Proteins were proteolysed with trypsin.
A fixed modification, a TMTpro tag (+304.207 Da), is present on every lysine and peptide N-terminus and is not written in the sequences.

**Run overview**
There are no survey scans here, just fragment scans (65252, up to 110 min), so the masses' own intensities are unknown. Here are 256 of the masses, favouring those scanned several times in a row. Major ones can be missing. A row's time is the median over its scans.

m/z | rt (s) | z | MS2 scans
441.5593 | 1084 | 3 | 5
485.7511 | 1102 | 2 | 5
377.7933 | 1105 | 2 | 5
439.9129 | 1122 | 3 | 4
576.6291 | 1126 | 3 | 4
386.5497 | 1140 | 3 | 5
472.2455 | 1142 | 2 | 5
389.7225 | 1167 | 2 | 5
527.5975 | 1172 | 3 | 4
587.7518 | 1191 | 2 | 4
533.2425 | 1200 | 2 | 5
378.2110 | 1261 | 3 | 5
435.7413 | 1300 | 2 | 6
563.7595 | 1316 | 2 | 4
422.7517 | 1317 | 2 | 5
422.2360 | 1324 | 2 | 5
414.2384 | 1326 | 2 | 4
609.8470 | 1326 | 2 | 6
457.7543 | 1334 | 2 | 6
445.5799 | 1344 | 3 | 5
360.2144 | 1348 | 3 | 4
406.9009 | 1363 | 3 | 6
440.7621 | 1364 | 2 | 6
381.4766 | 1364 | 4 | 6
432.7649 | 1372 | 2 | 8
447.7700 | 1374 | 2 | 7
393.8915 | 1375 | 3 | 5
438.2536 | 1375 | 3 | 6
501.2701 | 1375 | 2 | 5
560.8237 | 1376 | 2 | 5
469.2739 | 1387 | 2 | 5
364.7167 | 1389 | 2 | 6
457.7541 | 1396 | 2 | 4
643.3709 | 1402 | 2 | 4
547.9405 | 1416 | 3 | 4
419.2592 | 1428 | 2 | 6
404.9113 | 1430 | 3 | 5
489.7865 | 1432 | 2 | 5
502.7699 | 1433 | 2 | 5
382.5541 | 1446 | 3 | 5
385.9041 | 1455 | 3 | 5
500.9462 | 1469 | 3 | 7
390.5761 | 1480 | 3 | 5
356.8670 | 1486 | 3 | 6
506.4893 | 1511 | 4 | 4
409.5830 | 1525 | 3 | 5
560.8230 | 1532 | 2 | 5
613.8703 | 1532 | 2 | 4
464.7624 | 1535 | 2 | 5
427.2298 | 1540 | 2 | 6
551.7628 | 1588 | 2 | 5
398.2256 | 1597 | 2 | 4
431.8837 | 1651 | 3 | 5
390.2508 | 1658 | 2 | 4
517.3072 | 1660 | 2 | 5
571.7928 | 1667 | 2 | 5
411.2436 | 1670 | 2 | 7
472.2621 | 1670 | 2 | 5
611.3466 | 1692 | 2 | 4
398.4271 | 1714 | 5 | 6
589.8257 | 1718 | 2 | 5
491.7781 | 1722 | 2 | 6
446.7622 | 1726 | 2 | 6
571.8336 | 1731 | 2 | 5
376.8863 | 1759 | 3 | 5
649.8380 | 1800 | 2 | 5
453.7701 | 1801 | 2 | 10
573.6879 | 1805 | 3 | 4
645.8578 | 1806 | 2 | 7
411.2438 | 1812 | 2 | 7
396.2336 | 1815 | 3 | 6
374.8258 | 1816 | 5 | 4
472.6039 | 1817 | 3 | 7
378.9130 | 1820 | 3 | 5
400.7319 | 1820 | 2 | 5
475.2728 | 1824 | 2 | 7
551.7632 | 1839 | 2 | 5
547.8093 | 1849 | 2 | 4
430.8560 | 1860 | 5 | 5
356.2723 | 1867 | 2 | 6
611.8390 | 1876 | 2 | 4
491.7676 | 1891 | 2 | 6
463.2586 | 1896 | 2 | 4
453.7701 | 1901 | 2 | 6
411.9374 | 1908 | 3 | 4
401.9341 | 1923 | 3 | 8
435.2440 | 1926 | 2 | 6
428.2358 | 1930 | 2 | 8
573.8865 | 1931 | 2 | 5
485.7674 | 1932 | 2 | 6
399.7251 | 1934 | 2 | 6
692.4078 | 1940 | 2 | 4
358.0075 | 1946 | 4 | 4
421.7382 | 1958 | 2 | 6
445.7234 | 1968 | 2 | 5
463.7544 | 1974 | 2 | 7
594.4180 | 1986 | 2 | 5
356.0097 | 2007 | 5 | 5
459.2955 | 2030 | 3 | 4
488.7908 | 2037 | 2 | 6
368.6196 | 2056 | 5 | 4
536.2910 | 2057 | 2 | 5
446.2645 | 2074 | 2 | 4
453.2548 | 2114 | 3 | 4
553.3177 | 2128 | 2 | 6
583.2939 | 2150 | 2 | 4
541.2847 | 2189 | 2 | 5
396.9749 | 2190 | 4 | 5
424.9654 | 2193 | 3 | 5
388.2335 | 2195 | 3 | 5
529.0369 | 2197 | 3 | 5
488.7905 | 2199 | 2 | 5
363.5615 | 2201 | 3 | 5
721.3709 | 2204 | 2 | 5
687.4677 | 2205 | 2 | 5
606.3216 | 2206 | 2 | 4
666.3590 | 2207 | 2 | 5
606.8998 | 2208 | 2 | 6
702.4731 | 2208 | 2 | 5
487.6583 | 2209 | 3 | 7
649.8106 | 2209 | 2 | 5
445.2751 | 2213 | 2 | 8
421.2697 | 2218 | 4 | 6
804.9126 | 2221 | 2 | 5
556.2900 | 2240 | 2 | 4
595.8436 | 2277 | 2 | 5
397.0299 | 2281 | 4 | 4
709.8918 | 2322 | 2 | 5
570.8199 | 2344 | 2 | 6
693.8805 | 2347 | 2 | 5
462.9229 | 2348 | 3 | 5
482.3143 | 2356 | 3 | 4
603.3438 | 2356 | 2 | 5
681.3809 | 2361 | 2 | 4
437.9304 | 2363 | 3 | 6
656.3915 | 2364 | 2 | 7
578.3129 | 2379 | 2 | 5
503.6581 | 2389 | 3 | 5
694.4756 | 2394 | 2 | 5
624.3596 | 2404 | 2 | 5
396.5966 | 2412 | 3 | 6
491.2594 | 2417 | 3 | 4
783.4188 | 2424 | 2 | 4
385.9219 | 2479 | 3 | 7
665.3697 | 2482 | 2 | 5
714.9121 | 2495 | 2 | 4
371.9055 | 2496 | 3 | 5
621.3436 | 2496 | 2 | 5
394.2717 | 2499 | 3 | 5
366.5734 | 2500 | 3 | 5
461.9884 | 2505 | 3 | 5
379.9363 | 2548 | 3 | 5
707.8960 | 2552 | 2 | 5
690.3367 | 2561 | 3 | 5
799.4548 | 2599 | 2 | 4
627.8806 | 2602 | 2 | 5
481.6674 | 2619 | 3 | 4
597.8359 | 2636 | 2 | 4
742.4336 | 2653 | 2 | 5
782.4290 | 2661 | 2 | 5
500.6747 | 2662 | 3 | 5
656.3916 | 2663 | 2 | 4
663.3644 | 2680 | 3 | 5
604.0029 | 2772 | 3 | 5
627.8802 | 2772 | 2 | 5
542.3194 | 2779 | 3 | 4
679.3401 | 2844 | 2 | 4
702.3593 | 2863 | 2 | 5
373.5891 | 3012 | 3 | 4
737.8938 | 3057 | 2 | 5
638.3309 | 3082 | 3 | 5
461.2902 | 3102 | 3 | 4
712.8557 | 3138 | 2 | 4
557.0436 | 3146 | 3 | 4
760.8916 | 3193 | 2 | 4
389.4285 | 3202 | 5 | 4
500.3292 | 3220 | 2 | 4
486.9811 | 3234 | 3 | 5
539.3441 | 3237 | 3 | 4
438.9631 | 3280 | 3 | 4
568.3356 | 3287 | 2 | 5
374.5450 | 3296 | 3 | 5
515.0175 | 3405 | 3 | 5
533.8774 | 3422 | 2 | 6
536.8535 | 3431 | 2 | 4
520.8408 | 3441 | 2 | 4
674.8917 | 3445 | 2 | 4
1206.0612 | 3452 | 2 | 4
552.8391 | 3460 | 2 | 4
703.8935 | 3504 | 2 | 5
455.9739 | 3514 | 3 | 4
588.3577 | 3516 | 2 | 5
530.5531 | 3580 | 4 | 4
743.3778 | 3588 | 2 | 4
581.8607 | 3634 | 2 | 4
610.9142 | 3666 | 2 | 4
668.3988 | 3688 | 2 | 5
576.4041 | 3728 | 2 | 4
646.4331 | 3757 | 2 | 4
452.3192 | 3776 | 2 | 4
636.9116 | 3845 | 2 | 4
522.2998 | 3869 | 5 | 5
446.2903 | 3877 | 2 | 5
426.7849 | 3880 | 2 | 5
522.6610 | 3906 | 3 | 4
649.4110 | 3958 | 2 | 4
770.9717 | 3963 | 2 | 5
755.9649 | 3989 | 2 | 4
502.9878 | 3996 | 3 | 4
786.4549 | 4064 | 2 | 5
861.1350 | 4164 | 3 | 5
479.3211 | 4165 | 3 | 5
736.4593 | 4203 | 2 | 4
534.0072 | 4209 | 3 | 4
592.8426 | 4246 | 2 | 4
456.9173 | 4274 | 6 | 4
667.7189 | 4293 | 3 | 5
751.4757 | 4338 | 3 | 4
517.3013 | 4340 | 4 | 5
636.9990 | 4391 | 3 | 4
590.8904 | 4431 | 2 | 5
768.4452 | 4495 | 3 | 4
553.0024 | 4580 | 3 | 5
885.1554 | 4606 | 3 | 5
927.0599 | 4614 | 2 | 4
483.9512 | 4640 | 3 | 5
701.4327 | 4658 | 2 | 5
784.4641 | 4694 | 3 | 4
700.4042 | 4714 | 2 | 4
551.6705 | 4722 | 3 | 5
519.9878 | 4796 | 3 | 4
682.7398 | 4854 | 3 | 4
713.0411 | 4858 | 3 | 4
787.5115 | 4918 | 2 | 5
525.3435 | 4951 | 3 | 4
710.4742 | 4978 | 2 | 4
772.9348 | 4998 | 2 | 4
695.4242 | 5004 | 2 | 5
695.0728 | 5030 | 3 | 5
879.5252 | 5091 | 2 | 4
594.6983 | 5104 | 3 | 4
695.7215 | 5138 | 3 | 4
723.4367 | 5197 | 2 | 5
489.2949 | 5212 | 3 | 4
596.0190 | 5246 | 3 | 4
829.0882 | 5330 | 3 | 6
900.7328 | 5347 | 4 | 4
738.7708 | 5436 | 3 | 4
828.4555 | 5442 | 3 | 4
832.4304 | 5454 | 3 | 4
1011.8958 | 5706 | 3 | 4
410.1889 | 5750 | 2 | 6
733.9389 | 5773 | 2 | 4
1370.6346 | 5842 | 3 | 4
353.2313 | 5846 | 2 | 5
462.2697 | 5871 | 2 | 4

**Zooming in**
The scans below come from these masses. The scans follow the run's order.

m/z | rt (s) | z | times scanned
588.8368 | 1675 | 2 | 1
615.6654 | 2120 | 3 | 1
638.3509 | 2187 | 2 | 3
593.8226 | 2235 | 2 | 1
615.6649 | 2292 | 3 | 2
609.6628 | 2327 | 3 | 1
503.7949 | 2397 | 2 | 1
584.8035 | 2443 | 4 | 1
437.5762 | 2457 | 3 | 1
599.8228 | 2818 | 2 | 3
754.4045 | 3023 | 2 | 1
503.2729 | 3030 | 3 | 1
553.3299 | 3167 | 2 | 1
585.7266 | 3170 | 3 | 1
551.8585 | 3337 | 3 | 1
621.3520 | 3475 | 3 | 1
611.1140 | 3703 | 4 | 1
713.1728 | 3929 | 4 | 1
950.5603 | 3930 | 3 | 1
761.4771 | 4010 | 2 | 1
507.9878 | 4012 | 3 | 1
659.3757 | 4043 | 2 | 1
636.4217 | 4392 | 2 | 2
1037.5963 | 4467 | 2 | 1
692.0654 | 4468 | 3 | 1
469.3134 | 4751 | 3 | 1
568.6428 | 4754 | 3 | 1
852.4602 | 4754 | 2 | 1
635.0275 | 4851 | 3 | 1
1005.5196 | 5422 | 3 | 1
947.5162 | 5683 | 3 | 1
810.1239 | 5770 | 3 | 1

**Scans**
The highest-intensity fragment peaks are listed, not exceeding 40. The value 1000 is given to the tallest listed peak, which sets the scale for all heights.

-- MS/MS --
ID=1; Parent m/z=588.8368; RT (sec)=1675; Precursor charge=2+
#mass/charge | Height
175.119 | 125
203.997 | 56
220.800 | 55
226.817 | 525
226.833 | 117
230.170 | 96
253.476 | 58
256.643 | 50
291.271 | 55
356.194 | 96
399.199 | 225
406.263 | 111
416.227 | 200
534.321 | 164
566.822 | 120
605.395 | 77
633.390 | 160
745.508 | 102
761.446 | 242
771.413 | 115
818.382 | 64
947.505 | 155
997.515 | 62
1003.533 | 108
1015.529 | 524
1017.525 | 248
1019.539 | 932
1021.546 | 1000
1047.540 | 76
Rank 1: TGAVQPGSR, confident, 99%
Peaks accounted for: y1 at 175.12; internal GAVQ at 356.19; y4-NH3 at 399.20; b1 at 406.26; y4 at 416.23; b3 at 534.32; a4 at 605.40; b4 at 633.39; b5 at 761.45; y8 at 771.41

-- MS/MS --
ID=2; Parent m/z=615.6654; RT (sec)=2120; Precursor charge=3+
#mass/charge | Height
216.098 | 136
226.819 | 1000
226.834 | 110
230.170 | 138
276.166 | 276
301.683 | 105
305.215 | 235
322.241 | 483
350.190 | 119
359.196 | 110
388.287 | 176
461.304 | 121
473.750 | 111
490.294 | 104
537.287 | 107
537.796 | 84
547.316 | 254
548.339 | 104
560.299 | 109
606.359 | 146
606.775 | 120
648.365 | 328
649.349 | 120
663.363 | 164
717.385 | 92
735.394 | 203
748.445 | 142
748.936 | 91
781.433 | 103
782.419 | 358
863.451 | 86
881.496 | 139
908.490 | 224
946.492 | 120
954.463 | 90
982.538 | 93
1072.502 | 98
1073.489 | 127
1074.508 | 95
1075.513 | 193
Rank 1: ANGTSQTVKDN[Deamidated]T, likely, 80%; alternatively anything else, unlikely, 20%
Peaks accounted for: intact tag at 305.22; b2 at 490.29; b3 at 547.32; b4 at 648.37; internal KDN[Deamidated] at 663.36; b5-H2O at 717.39; b5 at 735.39; b9++ at 748.45; y4 at 782.42; b6 at 863.45; y5 at 881.50; b7-H2O at 946.49; y6 at 982.54

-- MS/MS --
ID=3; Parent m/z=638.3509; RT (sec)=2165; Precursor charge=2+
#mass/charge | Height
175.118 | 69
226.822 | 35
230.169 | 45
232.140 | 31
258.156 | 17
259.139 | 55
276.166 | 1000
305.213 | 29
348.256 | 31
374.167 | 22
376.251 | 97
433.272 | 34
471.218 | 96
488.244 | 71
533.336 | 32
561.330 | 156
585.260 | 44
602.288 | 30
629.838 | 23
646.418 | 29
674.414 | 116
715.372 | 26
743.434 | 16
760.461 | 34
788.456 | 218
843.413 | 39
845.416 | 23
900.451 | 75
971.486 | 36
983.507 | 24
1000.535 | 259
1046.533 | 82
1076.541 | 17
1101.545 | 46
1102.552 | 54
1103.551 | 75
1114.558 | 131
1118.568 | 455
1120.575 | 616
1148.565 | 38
Rank 1: AGQLNPDTR, possible, 50%; alternatively AGQINPDTR, possible, 50%
Peaks accounted for (top candidate): y1 at 175.12; y2-H2O at 258.16; y2-NH3 at 259.14; y2 at 276.17; intact tag at 305.21; a1 at 348.26; y3-NH3 at 374.17; b1 at 376.25; b2 at 433.27; y4-NH3 at 471.22; y4 at 488.24; a3 at 533.34; b3 at 561.33; y5-NH3 at 585.26; y5 at 602.29; precursor-NH3++ at 629.84; a4 at 646.42; b4 at 674.41; y6 at 715.37; a5 at 760.46; b5 at 788.46; y8 at 900.45; b7-NH3 at 983.51; b7 at 1000.54

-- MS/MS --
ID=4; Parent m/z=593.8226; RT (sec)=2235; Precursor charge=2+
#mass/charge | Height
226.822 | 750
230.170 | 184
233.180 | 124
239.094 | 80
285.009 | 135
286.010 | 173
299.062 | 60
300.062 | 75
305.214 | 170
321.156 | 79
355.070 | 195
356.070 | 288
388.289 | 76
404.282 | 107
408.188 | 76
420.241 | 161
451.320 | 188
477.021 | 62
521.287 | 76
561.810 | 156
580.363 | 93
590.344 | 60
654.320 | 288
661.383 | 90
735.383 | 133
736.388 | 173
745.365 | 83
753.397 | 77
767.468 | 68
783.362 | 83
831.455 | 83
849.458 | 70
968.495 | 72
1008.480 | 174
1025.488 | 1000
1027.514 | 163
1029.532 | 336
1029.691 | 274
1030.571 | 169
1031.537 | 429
Rank 1: VEGATSYR, probable, 90%
Peaks accounted for: intact tag at 305.21; y2-NH3 at 321.16; b1 at 404.28; y3-NH3 at 408.19; b3 at 590.34; y6 at 654.32; b4 at 661.38; y7 at 783.36; b6-H2O at 831.46; b6 at 849.46

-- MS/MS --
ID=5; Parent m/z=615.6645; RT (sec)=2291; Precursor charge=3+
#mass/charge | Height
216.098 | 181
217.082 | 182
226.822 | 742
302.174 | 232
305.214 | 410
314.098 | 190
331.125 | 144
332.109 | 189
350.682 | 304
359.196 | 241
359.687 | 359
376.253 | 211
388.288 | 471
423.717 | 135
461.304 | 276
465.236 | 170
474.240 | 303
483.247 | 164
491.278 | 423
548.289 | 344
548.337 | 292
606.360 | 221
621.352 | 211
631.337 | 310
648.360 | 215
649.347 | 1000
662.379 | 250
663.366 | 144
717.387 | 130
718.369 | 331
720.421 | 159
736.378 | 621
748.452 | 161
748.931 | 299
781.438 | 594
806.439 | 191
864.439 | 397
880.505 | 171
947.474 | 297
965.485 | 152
Rank 1: AN[Deamidated]GTSQTVKDNT, confident, 99%
Peaks accounted for: y2-H2O at 216.10; y2-NH3 at 217.08; intact tag at 305.21; y3-H2O at 331.13; y3-NH3 at 332.11; b1 at 376.25; b2 at 491.28; internal KD at 548.34; a4 at 621.35; b4-H2O at 631.34; b4 at 649.35; internal KDN at 662.38; b5-H2O at 718.37; b5 at 736.38; internal TVKD at 748.45; b9++ at 748.93; y4 at 781.44; b10++ at 806.44; b6 at 864.44; y5 at 880.51; b7-H2O at 947.47; b7 at 965.49

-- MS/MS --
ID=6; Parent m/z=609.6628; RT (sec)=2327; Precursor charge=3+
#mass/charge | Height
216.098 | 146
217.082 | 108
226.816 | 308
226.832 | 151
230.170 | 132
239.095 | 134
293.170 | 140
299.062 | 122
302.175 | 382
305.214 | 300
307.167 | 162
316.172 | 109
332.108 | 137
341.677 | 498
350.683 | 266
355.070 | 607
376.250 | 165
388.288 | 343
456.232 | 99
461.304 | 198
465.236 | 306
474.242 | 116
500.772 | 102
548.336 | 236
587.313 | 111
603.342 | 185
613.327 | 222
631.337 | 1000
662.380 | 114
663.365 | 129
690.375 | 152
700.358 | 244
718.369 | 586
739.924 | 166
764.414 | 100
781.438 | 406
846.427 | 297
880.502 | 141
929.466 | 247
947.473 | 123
Compared with scan 5, the neutral mass is about 18.01 Da lighter. The peaks in common include scan 5's b1, y4 and y5. Moved by the same mass, divided by the ion's charge: that scan's b4 to 631.34, b5 to 718.37, b6 to 846.43, b7 to 947.47, b9++ to 739.92.
Rank 1: AN[Ammonia-loss]GTSQTVKDNT, likely, 75%; alternatively anything else, unlikely, 25%
Peaks accounted for: y2-H2O at 216.10; y2-NH3 at 217.08; intact tag at 305.21; y3-NH3 at 332.11; b1 at 376.25; internal KD at 548.34; a4 at 603.34; b4-H2O at 613.33; b4 at 631.34; internal KDN at 662.38; a5 at 690.38; b5-H2O at 700.36; b5 at 718.37; b9++ at 739.92; y4-NH3 at 764.41; y4 at 781.44; b6 at 846.43; y5 at 880.50; b7-H2O at 929.47; b7 at 947.47

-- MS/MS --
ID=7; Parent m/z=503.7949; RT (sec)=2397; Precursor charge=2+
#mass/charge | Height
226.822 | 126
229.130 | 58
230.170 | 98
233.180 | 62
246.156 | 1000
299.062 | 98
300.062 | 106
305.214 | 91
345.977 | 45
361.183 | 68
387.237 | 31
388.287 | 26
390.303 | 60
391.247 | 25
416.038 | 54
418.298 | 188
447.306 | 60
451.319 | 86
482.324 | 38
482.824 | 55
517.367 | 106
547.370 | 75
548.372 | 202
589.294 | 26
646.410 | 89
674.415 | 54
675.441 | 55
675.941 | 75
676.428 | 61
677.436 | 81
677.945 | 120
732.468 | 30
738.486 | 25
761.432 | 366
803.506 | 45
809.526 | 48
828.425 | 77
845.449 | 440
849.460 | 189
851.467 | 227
Rank 1: LVASGANA, likely, 80%; alternatively anything else, unlikely, 20%
Peaks accounted for: intact tag at 305.21; a1 at 390.30; b1 at 418.30; b2 at 517.37; y7 at 589.29; b4 at 675.44; b5 at 732.47; b6 at 803.51

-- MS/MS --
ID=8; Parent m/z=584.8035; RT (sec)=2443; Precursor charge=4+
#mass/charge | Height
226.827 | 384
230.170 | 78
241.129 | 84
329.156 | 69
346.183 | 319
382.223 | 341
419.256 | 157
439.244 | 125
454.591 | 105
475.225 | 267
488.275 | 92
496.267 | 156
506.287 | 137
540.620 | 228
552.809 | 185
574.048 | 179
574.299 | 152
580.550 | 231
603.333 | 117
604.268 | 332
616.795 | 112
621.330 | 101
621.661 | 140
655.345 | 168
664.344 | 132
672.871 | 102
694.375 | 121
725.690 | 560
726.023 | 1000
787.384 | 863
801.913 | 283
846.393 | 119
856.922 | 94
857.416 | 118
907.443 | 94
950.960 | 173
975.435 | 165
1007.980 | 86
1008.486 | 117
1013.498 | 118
Rank 1: NSTRPMLTREEIEENGR, confident, 99%
Peaks accounted for: y3-NH3 at 329.16; y3 at 346.18; b4++ at 382.22; b1 at 419.26; b9+++ at 454.59; y4 at 475.23; b2-H2O at 488.28; b6++ at 496.27; b2 at 506.29; b11+++ at 540.62; b7++ at 552.81; precursor-NH3++++ at 580.55; b8++ at 603.33; y5 at 604.27; y10++ at 616.80; b13+++ at 621.33; b13+++ 13C at 621.66; b14+++ at 664.34; b9-NH3++ at 672.87; y13++ at 787.38; b11-NH3++ at 801.91; y7 at 846.39; y14-NH3++ at 856.92; y14-NH3++ 13C at 857.42; y15-NH3++ at 907.44; y16-NH3++ at 950.96; y8 at 975.44

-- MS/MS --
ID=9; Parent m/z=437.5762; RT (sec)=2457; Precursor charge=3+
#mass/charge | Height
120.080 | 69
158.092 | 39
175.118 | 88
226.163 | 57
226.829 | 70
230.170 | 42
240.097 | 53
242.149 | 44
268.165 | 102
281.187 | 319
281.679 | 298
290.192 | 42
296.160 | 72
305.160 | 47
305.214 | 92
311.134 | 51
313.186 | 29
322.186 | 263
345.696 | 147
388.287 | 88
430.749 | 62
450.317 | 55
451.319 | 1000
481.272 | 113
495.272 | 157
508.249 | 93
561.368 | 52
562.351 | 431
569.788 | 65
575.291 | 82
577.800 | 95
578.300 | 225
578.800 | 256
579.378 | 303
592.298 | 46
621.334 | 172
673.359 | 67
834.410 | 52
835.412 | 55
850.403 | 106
Rank 1: RGGDLGEFR, confident, 99%
Peaks accounted for: Imm-F at 120.08; y1-NH3 at 158.09; y1 at 175.12; y2-NH3 at 305.16; intact tag at 305.21; y2 at 322.19; b4++ at 345.70; b6++ at 430.75; b7++ at 495.27; y4 at 508.25; y5 at 621.33; b4-NH3 at 673.36; y8 at 850.40

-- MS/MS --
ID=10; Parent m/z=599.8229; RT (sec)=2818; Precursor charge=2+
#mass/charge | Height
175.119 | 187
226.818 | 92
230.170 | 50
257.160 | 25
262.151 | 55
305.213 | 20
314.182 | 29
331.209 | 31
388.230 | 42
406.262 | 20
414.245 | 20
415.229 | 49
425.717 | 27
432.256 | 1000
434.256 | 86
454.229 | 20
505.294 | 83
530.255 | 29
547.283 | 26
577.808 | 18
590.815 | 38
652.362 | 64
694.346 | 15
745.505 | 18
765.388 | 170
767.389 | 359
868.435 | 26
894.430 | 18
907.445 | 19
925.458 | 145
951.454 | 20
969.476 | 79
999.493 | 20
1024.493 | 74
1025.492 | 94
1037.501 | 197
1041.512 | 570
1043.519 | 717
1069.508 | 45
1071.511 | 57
Rank 1: EAFDTGVR, confident, 99%
Peaks accounted for: y1 at 175.12; y2-NH3 at 257.16; intact tag at 305.21; y3-NH3 at 314.18; y3 at 331.21; a1 at 406.26; y4-H2O at 414.25; y4-NH3 at 415.23; y4 at 432.26; b1 at 434.26; b2 at 505.29; y5-NH3 at 530.26; y5 at 547.28; precursor-H2O++ at 590.82; b3 at 652.36; y6 at 694.35; y7 at 765.39; b4 at 767.39; b5 at 868.44; b6-H2O at 907.45; b6 at 925.46

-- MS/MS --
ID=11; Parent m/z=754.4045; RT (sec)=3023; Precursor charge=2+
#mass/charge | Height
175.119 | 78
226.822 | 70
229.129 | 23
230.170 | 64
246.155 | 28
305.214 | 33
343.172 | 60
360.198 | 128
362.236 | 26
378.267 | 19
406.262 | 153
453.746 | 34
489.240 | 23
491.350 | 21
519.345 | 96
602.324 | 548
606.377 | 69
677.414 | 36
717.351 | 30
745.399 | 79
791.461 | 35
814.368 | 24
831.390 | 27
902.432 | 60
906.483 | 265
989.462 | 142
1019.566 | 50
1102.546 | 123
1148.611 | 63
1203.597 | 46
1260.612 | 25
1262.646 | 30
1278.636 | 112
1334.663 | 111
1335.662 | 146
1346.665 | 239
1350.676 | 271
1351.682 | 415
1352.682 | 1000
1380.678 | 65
Rank 1: TISANDLENAR, confident, 99%
Peaks accounted for: y1 at 175.12; y2-NH3 at 229.13; y2 at 246.16; intact tag at 305.21; y3-NH3 at 343.17; y3 at 360.20; a1 at 378.27; b1 at 406.26; y4 at 489.24; a2 at 491.35; b2 at 519.35; y5 at 602.32; b3 at 606.38; b4 at 677.41; y6 at 717.35; precursor-H2O++ at 745.40; b5 at 791.46; y7-NH3 at 814.37; y7 at 831.39; y8 at 902.43; b6 at 906.48; y9 at 989.46; b7 at 1019.57; y10 at 1102.55; b8 at 1148.61; b9 at 1262.65

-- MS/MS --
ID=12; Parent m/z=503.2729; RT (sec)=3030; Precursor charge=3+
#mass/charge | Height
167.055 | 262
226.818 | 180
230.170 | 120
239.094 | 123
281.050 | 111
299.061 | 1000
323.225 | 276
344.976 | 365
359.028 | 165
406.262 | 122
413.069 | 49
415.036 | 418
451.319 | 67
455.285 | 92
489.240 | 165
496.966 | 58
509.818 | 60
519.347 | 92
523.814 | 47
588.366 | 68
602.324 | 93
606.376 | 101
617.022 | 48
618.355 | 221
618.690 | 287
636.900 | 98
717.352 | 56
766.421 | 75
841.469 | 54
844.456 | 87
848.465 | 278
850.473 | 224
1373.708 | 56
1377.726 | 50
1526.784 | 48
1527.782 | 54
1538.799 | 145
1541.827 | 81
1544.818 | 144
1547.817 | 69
Same neutral mass as scan 11, in a different charge state and at about the same time. Recurring here: scan 11's b1, b2, b3, y4, y5 and y6.
Rank 1: TISANDLENAR, probable, 90%
Peaks accounted for: b1 at 406.26; y4 at 489.24; b2 at 519.35; b3-H2O at 588.37; y5 at 602.32; b3 at 606.38; y6 at 717.35

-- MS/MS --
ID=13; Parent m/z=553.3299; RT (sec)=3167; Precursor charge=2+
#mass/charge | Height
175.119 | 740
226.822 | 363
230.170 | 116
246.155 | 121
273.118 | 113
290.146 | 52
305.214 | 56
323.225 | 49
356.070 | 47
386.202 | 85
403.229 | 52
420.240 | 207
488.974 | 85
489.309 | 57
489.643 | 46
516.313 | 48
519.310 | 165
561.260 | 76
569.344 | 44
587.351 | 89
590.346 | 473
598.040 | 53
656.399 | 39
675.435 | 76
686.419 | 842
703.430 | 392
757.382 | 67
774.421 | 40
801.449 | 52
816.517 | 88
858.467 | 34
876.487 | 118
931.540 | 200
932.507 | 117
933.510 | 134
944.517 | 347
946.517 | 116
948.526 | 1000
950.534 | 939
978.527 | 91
Rank 1: DVAIIDR, confident, 99%
Peaks accounted for: y1 at 175.12; y2-NH3 at 273.12; y2 at 290.15; intact tag at 305.21; y3-NH3 at 386.20; y3 at 403.23; b1 at 420.24; y4 at 516.31; b2 at 519.31; y5-H2O at 569.34; y5 at 587.35; b3 at 590.35; a4 at 675.44; y6 at 686.42; b4 at 703.43; b5 at 816.52; b6 at 931.54

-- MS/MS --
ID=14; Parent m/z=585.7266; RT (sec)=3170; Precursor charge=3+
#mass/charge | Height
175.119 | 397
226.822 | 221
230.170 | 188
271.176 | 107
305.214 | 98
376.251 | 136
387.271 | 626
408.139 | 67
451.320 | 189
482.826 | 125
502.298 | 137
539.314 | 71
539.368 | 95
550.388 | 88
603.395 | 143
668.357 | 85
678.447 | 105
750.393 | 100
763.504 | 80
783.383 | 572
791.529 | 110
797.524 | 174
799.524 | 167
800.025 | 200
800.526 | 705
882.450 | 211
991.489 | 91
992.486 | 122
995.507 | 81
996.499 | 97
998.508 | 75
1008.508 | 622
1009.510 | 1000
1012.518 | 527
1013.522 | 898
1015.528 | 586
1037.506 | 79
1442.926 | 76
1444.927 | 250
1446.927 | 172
Rank 1: QKVIQVK, probable, 90%
Peaks accounted for: intact tag at 305.21; y1 at 451.32; b3++ at 482.83; b4++ at 539.37; y2 at 550.39; b5++ at 603.40; y3 at 678.45; y4 at 791.53
Looks chimeric with: AYEDVIR/2 at m/z 585.33, with y1 at 175.12; y3 at 387.27; y4 at 502.30; b2 at 539.31; b3 at 668.36; b4 at 783.38; b5 at 882.45

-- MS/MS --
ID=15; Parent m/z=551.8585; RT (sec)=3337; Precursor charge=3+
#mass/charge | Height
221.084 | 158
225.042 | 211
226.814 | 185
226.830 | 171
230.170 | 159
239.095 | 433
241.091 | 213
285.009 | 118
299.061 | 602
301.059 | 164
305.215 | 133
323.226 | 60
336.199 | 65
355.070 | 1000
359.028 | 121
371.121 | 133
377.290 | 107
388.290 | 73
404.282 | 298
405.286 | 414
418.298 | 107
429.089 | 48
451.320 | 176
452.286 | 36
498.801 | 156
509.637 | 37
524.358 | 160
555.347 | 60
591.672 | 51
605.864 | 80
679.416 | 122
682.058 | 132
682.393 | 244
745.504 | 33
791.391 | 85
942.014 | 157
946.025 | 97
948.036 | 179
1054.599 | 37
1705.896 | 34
Rank 1: unknown

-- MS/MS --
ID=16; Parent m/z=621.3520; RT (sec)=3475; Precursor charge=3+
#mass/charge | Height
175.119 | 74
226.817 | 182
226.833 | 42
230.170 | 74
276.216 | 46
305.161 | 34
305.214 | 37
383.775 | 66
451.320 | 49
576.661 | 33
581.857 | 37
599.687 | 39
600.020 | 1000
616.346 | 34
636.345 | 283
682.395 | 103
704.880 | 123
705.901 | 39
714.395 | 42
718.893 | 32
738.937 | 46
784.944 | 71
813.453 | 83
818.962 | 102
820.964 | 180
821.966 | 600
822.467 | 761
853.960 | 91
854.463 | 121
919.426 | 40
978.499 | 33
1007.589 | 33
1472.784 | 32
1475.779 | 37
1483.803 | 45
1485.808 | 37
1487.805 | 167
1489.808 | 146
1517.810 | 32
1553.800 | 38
Rank 1: M[Oxidation]KLNDSNLFR, probable, 90%
Peaks accounted for: y1 at 175.12; y2-NH3 at 305.16; intact tag at 305.21; precursor-CH4SO+++ at 600.02; y5 at 636.35; y9++ at 705.90; b7++ at 714.40; y8 at 978.50

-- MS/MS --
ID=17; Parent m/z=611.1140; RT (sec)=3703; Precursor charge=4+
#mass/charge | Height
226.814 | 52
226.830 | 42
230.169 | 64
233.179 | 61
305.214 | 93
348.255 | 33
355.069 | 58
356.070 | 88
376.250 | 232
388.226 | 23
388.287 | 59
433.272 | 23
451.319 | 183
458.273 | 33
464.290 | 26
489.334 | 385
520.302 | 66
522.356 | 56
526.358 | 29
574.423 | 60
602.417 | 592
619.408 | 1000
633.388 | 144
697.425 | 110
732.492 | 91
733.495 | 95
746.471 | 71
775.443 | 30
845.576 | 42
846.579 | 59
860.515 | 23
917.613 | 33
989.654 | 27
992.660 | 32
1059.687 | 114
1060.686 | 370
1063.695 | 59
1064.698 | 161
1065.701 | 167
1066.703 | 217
Rank 1: QSLLNSTPNMKPAK, confident, 98%
Peaks accounted for: intact tag at 305.21; b1 at 433.27; y1 at 451.32; b2 at 520.30; y2 at 522.36; y4++ at 526.36; y3 at 619.41; b3 at 633.39; y7++ at 697.43; b4 at 746.47; internal PNMK at 775.44; b5 at 860.52

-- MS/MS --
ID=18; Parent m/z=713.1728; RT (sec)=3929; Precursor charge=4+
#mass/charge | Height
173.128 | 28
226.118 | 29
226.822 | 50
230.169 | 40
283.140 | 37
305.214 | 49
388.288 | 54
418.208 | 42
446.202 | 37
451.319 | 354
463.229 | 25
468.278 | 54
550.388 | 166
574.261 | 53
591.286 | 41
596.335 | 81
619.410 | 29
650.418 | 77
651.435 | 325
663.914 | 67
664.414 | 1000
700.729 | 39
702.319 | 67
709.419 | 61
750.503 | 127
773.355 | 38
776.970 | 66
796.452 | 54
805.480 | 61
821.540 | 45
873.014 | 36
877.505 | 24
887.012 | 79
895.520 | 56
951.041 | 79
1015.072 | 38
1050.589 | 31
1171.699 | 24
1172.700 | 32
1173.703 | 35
Rank 1: YQISVKPQGYQQAVTVK, confident, 99%
Peaks accounted for: internal PQ at 226.12; internal PQG at 283.14; intact tag at 305.21; internal PQGY at 446.20; y1 at 451.32; b1 at 468.28; y2 at 550.39; internal PQGYQ at 574.26; b2 at 596.34; internal SVK at 619.41; y3 at 651.44; b6++ at 664.41; internal PQGYQQ at 702.32; b3 at 709.42; y4 at 750.50; b8++ at 776.97; b4 at 796.45; b9++ at 805.48; y5 at 821.54; b5-H2O at 877.51; b10++ at 887.01; b5 at 895.52; b11++ at 951.04; b12++ at 1015.07; b13++ at 1050.59

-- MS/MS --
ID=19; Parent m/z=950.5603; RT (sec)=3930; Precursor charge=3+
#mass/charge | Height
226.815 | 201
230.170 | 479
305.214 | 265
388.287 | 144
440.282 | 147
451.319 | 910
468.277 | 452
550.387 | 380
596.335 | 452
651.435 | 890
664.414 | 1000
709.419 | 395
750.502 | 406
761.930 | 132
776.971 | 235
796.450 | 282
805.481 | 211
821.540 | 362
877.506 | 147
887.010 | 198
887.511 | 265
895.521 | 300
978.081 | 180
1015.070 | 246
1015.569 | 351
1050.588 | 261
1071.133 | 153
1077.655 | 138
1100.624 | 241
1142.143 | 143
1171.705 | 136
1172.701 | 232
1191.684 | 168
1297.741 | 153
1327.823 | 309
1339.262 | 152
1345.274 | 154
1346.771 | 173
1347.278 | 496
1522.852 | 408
Same neutral mass as scan 18, in a different charge state and at about the same time. The peaks in common include that scan's b10++, b12++, b13++, y1, y2, y3, y4 and y5.
Rank 1: YQISVKPQGYQQAVTVK, confident, 99%
Peaks accounted for: intact tag at 305.21; a1 at 440.28; y1 at 451.32; b1 at 468.28; y2 at 550.39; b2 at 596.34; y3 at 651.44; b6++ at 664.41; b3 at 709.42; y4 at 750.50; y11++ at 761.93; b8++ at 776.97; b4 at 796.45; b9++ at 805.48; y5 at 821.54; b5-H2O at 877.51; b10++ at 887.01; b10++ 13C at 887.51; b5 at 895.52; y12++ at 978.08; b12++ at 1015.07; b12++ 13C at 1015.57; b13++ at 1050.59; y14++ at 1071.13; y7 at 1077.66; b15-NH3++ at 1142.14; y9 at 1297.74; b6 at 1327.82; y11 at 1522.85

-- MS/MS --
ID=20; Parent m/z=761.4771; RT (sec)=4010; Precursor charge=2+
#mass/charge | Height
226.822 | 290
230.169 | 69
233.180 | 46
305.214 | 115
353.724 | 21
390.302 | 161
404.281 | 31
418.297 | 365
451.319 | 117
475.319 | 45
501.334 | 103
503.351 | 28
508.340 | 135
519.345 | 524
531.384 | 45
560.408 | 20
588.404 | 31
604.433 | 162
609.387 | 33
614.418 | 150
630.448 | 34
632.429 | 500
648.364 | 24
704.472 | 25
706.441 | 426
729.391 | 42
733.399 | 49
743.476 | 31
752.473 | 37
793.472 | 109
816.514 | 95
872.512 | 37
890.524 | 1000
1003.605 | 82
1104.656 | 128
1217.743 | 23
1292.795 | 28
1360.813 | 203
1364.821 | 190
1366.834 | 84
Rank 1: ITIPSPTGK, confident, 99%
Peaks accounted for: intact tag at 305.21; y4++ at 353.72; a1 at 390.30; b1 at 418.30; y1 at 451.32; b2-H2O at 501.33; y2 at 508.34; b2 at 519.35; a3 at 604.43; y3 at 609.39; b3-H2O at 614.42; b3 at 632.43; y4 at 706.44; precursor-H2O++ at 752.47; y5 at 793.47; b5 at 816.51; y6-H2O at 872.51; y6 at 890.52; y7 at 1003.61; y8 at 1104.66

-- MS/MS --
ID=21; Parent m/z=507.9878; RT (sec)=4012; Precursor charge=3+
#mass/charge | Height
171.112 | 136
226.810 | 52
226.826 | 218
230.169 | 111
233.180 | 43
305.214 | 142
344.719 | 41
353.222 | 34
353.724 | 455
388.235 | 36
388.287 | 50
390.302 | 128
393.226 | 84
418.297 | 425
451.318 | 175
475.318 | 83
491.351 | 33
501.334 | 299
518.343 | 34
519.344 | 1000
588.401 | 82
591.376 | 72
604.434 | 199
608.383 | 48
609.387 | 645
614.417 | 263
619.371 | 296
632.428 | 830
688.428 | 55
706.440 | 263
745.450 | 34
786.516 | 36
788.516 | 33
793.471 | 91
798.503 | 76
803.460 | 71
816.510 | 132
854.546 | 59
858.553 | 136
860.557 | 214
Same neutral mass as scan 20, at another charge and at about the same time. Shared peaks include scan 20's b2, b3, b5, y1, y3, y4, y4++ and y5.
Rank 1: ITIPSPTGK, confident, 99%
Peaks accounted for: intact tag at 305.21; y4-H2O++ at 344.72; y4++ at 353.72; y5-H2O++ at 388.24; a1 at 390.30; b1 at 418.30; y1 at 451.32; a2 at 491.35; b2-H2O at 501.33; b2 at 519.34; y3-H2O at 591.38; a3 at 604.43; y3 at 609.39; b3-H2O at 614.42; b3 at 632.43; y4-H2O at 688.43; y4 at 706.44; a5 at 788.52; y5 at 793.47; b5-H2O at 798.50; b5 at 816.51

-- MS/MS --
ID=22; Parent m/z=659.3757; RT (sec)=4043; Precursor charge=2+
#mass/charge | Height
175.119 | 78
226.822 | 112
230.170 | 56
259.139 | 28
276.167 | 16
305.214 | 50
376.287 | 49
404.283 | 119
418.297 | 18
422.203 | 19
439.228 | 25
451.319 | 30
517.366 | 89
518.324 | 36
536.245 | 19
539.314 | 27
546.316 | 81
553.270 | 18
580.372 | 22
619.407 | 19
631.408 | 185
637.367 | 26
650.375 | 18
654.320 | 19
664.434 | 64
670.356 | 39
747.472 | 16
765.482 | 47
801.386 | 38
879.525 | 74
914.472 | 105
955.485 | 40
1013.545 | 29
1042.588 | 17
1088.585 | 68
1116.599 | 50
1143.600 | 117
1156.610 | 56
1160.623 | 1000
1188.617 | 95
Rank 1: VLFTNYTR, confident, 99%
Peaks accounted for: y1 at 175.12; y2-NH3 at 259.14; y2 at 276.17; intact tag at 305.21; a1 at 376.29; b1 at 404.28; y3-NH3 at 422.20; y3 at 439.23; b2 at 517.37; y4-NH3 at 536.25; y4 at 553.27; precursor-H2O++ at 650.38; y5 at 654.32; b3 at 664.43; b4-H2O at 747.47; b4 at 765.48; y6 at 801.39; b5 at 879.53; y7 at 914.47; b6 at 1042.59

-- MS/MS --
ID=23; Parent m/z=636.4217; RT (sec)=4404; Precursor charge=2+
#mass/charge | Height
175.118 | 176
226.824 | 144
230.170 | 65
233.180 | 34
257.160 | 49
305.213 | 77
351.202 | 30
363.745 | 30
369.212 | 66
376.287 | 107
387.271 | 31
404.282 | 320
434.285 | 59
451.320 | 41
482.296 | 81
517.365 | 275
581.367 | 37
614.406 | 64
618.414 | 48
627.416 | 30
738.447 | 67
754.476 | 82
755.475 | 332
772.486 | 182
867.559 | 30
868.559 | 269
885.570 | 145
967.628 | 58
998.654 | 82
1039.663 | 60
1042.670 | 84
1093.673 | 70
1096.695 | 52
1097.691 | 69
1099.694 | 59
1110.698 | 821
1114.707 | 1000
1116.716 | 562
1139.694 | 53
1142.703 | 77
Rank 1: VLPGTIIVR, confident, 99%
Peaks accounted for: y1 at 175.12; y2-NH3 at 257.16; intact tag at 305.21; internal LPGT at 369.21; a1 at 376.29; y3 at 387.27; b1 at 404.28; internal PGTII at 482.30; b2 at 517.37; internal PGTIIV at 581.37; precursor-H2O++ at 627.42; y7-NH3 at 738.45; b5-H2O at 754.48; y7 at 755.48; b5 at 772.49; b6-H2O at 867.56; y8 at 868.56; b6 at 885.57; b7 at 998.65

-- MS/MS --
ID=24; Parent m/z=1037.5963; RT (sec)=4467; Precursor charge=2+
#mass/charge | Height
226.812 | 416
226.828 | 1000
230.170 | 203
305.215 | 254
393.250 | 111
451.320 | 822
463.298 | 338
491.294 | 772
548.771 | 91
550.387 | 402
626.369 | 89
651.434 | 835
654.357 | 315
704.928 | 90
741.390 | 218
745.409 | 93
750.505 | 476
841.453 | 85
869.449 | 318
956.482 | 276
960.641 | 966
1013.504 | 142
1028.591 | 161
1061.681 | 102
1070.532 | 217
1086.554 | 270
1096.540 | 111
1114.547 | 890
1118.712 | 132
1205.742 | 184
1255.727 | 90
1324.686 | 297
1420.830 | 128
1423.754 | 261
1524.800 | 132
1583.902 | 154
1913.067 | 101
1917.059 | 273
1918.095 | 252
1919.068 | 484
Rank 1: WYSQSGTPIVTVK, confident, 99%
Peaks accounted for: intact tag at 305.22; y1 at 451.32; a1 at 463.30; b1 at 491.29; y2 at 550.39; y3 at 651.43; b2 at 654.36; b3 at 741.39; y4 at 750.51; a4 at 841.45; b4 at 869.45; b5 at 956.48; y6 at 960.64; b6 at 1013.50; precursor-H2O++ at 1028.59; y7 at 1061.68; a7 at 1086.55; b7-H2O at 1096.54; b7 at 1114.55; y8 at 1118.71; y9 at 1205.74; b9 at 1324.69; y11 at 1420.83; b10 at 1423.75; b11 at 1524.80; y12 at 1583.90

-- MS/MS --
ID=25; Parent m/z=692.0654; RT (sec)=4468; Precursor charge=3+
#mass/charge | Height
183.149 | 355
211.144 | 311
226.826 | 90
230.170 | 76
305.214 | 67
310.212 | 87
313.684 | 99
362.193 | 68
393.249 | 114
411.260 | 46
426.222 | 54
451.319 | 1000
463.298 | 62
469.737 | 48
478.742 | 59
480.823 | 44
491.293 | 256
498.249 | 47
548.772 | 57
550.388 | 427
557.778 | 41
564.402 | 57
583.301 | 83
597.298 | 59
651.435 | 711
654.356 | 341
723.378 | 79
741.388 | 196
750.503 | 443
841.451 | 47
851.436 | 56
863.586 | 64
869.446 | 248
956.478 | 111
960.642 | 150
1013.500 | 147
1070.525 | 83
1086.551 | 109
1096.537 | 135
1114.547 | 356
Same neutral mass as scan 24, in a different charge state and at about the same time. Recurring here: scan 24's b5, b6, b7, y1, y2, y3, y4 and y6.
Rank 1: WYSQSGTPIVTVK, confident, 99%
Peaks accounted for: internal PI-CO at 183.15; internal PI at 211.14; intact tag at 305.21; internal PIV at 310.21; internal TPIV at 411.26; y1 at 451.32; a1 at 463.30; y6++ at 480.82; b1 at 491.29; y2 at 550.39; y3 at 651.44; b2 at 654.36; b3-H2O at 723.38; b3 at 741.39; y4 at 750.50; a4 at 841.45; b4-H2O at 851.44; y5 at 863.59; b4 at 869.45; b5 at 956.48; y6 at 960.64; b6 at 1013.50; a7 at 1086.55; b7-H2O at 1096.54; b7 at 1114.55

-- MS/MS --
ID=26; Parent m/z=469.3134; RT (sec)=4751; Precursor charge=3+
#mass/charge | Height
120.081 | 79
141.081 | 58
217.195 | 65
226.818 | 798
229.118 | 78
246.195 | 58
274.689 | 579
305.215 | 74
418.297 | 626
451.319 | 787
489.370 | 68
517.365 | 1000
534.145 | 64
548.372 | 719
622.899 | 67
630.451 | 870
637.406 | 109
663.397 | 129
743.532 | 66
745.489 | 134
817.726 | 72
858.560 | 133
Rank 1: LVLIDPK, confident, 99%
Peaks accounted for: internal ID at 229.12; y2++ at 274.69; intact tag at 305.22; b1 at 418.30; y1 at 451.32; a2 at 489.37; b2 at 517.37; y2 at 548.37; b3 at 630.45; y3 at 663.40; b4 at 743.53; b5 at 858.56

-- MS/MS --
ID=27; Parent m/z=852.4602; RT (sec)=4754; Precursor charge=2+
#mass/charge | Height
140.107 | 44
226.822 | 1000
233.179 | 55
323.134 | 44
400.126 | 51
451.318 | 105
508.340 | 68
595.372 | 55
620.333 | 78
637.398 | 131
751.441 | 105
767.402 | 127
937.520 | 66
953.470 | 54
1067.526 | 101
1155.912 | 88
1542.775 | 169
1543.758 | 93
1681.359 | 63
Rank 1: SNNFWNWK, confident, 99%
Peaks accounted for: y1 at 451.32; b3 at 620.33; y2 at 637.40; y3 at 751.44; b4 at 767.40; y4 at 937.52; b5 at 953.47; b6 at 1067.53

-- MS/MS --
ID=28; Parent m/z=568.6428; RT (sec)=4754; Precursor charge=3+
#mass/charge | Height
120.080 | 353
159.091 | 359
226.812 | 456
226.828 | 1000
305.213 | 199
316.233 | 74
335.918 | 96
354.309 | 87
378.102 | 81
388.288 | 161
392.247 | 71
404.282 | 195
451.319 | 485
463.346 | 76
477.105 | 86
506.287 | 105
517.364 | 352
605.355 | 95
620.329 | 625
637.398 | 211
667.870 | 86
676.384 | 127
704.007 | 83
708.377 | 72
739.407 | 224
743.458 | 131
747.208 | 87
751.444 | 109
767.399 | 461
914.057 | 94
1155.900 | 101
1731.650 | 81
Same neutral mass as scan 27, at another charge and at about the same time. The peaks in common include that scan's b3, b4, y1, y2 and y3.
Rank 1: SNNFWNWK, confident, 99%
Peaks accounted for: Imm-F at 120.08; Imm-W at 159.09; intact tag at 305.21; b1 at 392.25; y1 at 451.32; b2 at 506.29; b3 at 620.33; y2 at 637.40; a4 at 739.41; y3 at 751.44; b4 at 767.40

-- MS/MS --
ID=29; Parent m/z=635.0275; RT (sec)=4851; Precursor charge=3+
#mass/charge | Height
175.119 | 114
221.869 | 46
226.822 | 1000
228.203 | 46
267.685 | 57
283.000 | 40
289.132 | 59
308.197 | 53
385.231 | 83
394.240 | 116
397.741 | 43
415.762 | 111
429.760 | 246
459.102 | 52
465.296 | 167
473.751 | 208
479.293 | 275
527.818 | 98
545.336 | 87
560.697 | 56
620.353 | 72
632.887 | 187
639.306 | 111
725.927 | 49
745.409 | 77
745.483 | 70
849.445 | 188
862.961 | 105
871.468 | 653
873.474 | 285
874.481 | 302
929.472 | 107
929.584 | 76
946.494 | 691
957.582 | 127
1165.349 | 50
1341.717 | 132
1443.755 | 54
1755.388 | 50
Rank 1: RTPQAVPPIWFMR, confident, 99%
Peaks accounted for: y1 at 175.12; y2-NH3 at 289.13; internal PPI at 308.20; b4-H2O++ at 385.23; b4++ at 394.24; b5++ at 429.76; y7++ at 473.75; b6++ at 479.29; b7++ at 527.82; b2-NH3 at 545.34; b9++ at 632.89; y4 at 639.31; b10++ at 725.93; y6 at 849.45; y7-NH3 at 929.47; a6 at 929.58; y7 at 946.49; b6 at 957.58; y11 at 1341.72

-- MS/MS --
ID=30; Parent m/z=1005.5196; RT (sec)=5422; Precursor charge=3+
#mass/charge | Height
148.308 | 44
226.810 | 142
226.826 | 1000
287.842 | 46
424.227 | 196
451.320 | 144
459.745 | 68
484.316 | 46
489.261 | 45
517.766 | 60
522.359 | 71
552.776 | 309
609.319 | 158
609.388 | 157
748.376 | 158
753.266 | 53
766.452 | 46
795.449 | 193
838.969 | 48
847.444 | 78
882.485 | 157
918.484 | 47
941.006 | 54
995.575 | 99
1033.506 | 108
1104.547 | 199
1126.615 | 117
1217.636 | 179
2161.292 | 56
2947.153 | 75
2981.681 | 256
Rank 1: AEAGDVAN[Deamidated]AILDGTDAVMLSGESAK, confident, 99%
Peaks accounted for: y1 at 451.32; y2 at 522.36; y3 at 609.39; b5 at 748.38; y5 at 795.45; b6 at 847.44; y6 at 882.49; b7 at 918.48; y7 at 995.58; b8 at 1033.51; b9 at 1104.55; y8 at 1126.62; b10 at 1217.64

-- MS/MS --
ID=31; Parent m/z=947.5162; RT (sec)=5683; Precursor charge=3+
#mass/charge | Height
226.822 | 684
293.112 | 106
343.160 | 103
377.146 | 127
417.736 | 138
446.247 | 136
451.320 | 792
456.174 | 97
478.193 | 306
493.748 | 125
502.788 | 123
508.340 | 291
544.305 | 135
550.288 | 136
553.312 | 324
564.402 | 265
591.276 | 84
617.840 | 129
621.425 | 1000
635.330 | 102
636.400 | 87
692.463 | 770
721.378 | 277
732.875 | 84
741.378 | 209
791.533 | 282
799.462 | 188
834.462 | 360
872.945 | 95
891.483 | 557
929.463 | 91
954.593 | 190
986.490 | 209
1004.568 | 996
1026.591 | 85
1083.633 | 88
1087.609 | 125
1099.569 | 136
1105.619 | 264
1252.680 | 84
Rank 1: SQSNLGITFNDLYEYVAGLK, confident, 99%
Peaks accounted for: internal YE at 293.11; internal NDL at 343.16; internal FND at 377.15; y1 at 451.32; internal YEY at 456.17; internal TFND at 478.19; y2 at 564.40; y3 at 621.43; y4 at 692.46; b4 at 721.38; y5 at 791.53; b5 at 834.46; b6 at 891.48; y6 at 954.59; b7 at 1004.57; y7 at 1083.63; b8-H2O at 1087.61; b8 at 1105.62; b9 at 1252.68
Looks chimeric with: NTDFFGLVDGLNFAVQYQGK/3 at m/z 947.84, with y2 at 508.34; b3 at 635.33; y3 at 636.40; y4 at 799.46; b5 at 929.46; b6 at 986.49; y6 at 1026.59; b7 at 1099.57

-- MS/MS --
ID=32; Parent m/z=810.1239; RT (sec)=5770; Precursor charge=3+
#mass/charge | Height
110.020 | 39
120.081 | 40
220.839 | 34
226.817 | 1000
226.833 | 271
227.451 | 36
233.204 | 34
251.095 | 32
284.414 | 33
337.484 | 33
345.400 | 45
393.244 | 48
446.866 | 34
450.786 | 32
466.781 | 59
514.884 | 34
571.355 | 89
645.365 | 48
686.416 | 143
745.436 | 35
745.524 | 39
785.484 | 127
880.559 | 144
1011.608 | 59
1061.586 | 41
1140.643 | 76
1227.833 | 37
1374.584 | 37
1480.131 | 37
Rank 1: GPLNVFENIEMPLVPVLSR, probable, 90%
Peaks accounted for: Imm-F at 120.08; y5 at 571.36; b4 at 686.42; b5 at 785.48; y8 at 880.56; y9 at 1011.61; b7 at 1061.59; y10 at 1140.64

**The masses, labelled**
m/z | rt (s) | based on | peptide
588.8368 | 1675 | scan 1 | TGAVQPGSR
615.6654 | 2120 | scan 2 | ANGTSQTVKDN[Deamidated]T (uncertain)
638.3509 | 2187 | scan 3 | AGQLNPDTR (I or L uncertain)
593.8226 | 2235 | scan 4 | VEGATSYR
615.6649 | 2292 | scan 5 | AN[Deamidated]GTSQTVKDNT
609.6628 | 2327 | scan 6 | AN[Ammonia-loss]GTSQTVKDNT (uncertain)
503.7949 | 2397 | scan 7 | LVASGANA (uncertain)
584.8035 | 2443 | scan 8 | NSTRPMLTREEIEENGR
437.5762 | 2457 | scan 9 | RGGDLGEFR
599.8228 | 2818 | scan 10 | EAFDTGVR
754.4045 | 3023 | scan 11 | TISANDLENAR
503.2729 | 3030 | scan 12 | TISANDLENAR
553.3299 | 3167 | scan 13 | DVAIIDR
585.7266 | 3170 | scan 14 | QKVIQVK
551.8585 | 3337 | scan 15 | no label
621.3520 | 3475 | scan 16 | M[Oxidation]KLNDSNLFR
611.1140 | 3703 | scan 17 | QSLLNSTPNMKPAK
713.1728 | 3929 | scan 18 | YQISVKPQGYQQAVTVK
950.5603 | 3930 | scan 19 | YQISVKPQGYQQAVTVK
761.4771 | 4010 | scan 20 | ITIPSPTGK
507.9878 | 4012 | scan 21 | ITIPSPTGK
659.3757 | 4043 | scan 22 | VLFTNYTR
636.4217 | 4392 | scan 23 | VLPGTIIVR
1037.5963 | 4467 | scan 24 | WYSQSGTPIVTVK
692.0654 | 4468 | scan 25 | WYSQSGTPIVTVK
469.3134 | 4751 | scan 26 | LVLIDPK
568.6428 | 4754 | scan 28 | SNNFWNWK
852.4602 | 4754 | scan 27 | SNNFWNWK
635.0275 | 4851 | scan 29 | RTPQAVPPIWFMR
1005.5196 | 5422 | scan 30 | AEAGDVAN[Deamidated]AILDGTDAVMLSGESAK
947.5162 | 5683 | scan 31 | SQSNLGITFNDLYEYVAGLK
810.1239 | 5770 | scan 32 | GPLNVFENIEMPLVPVLSR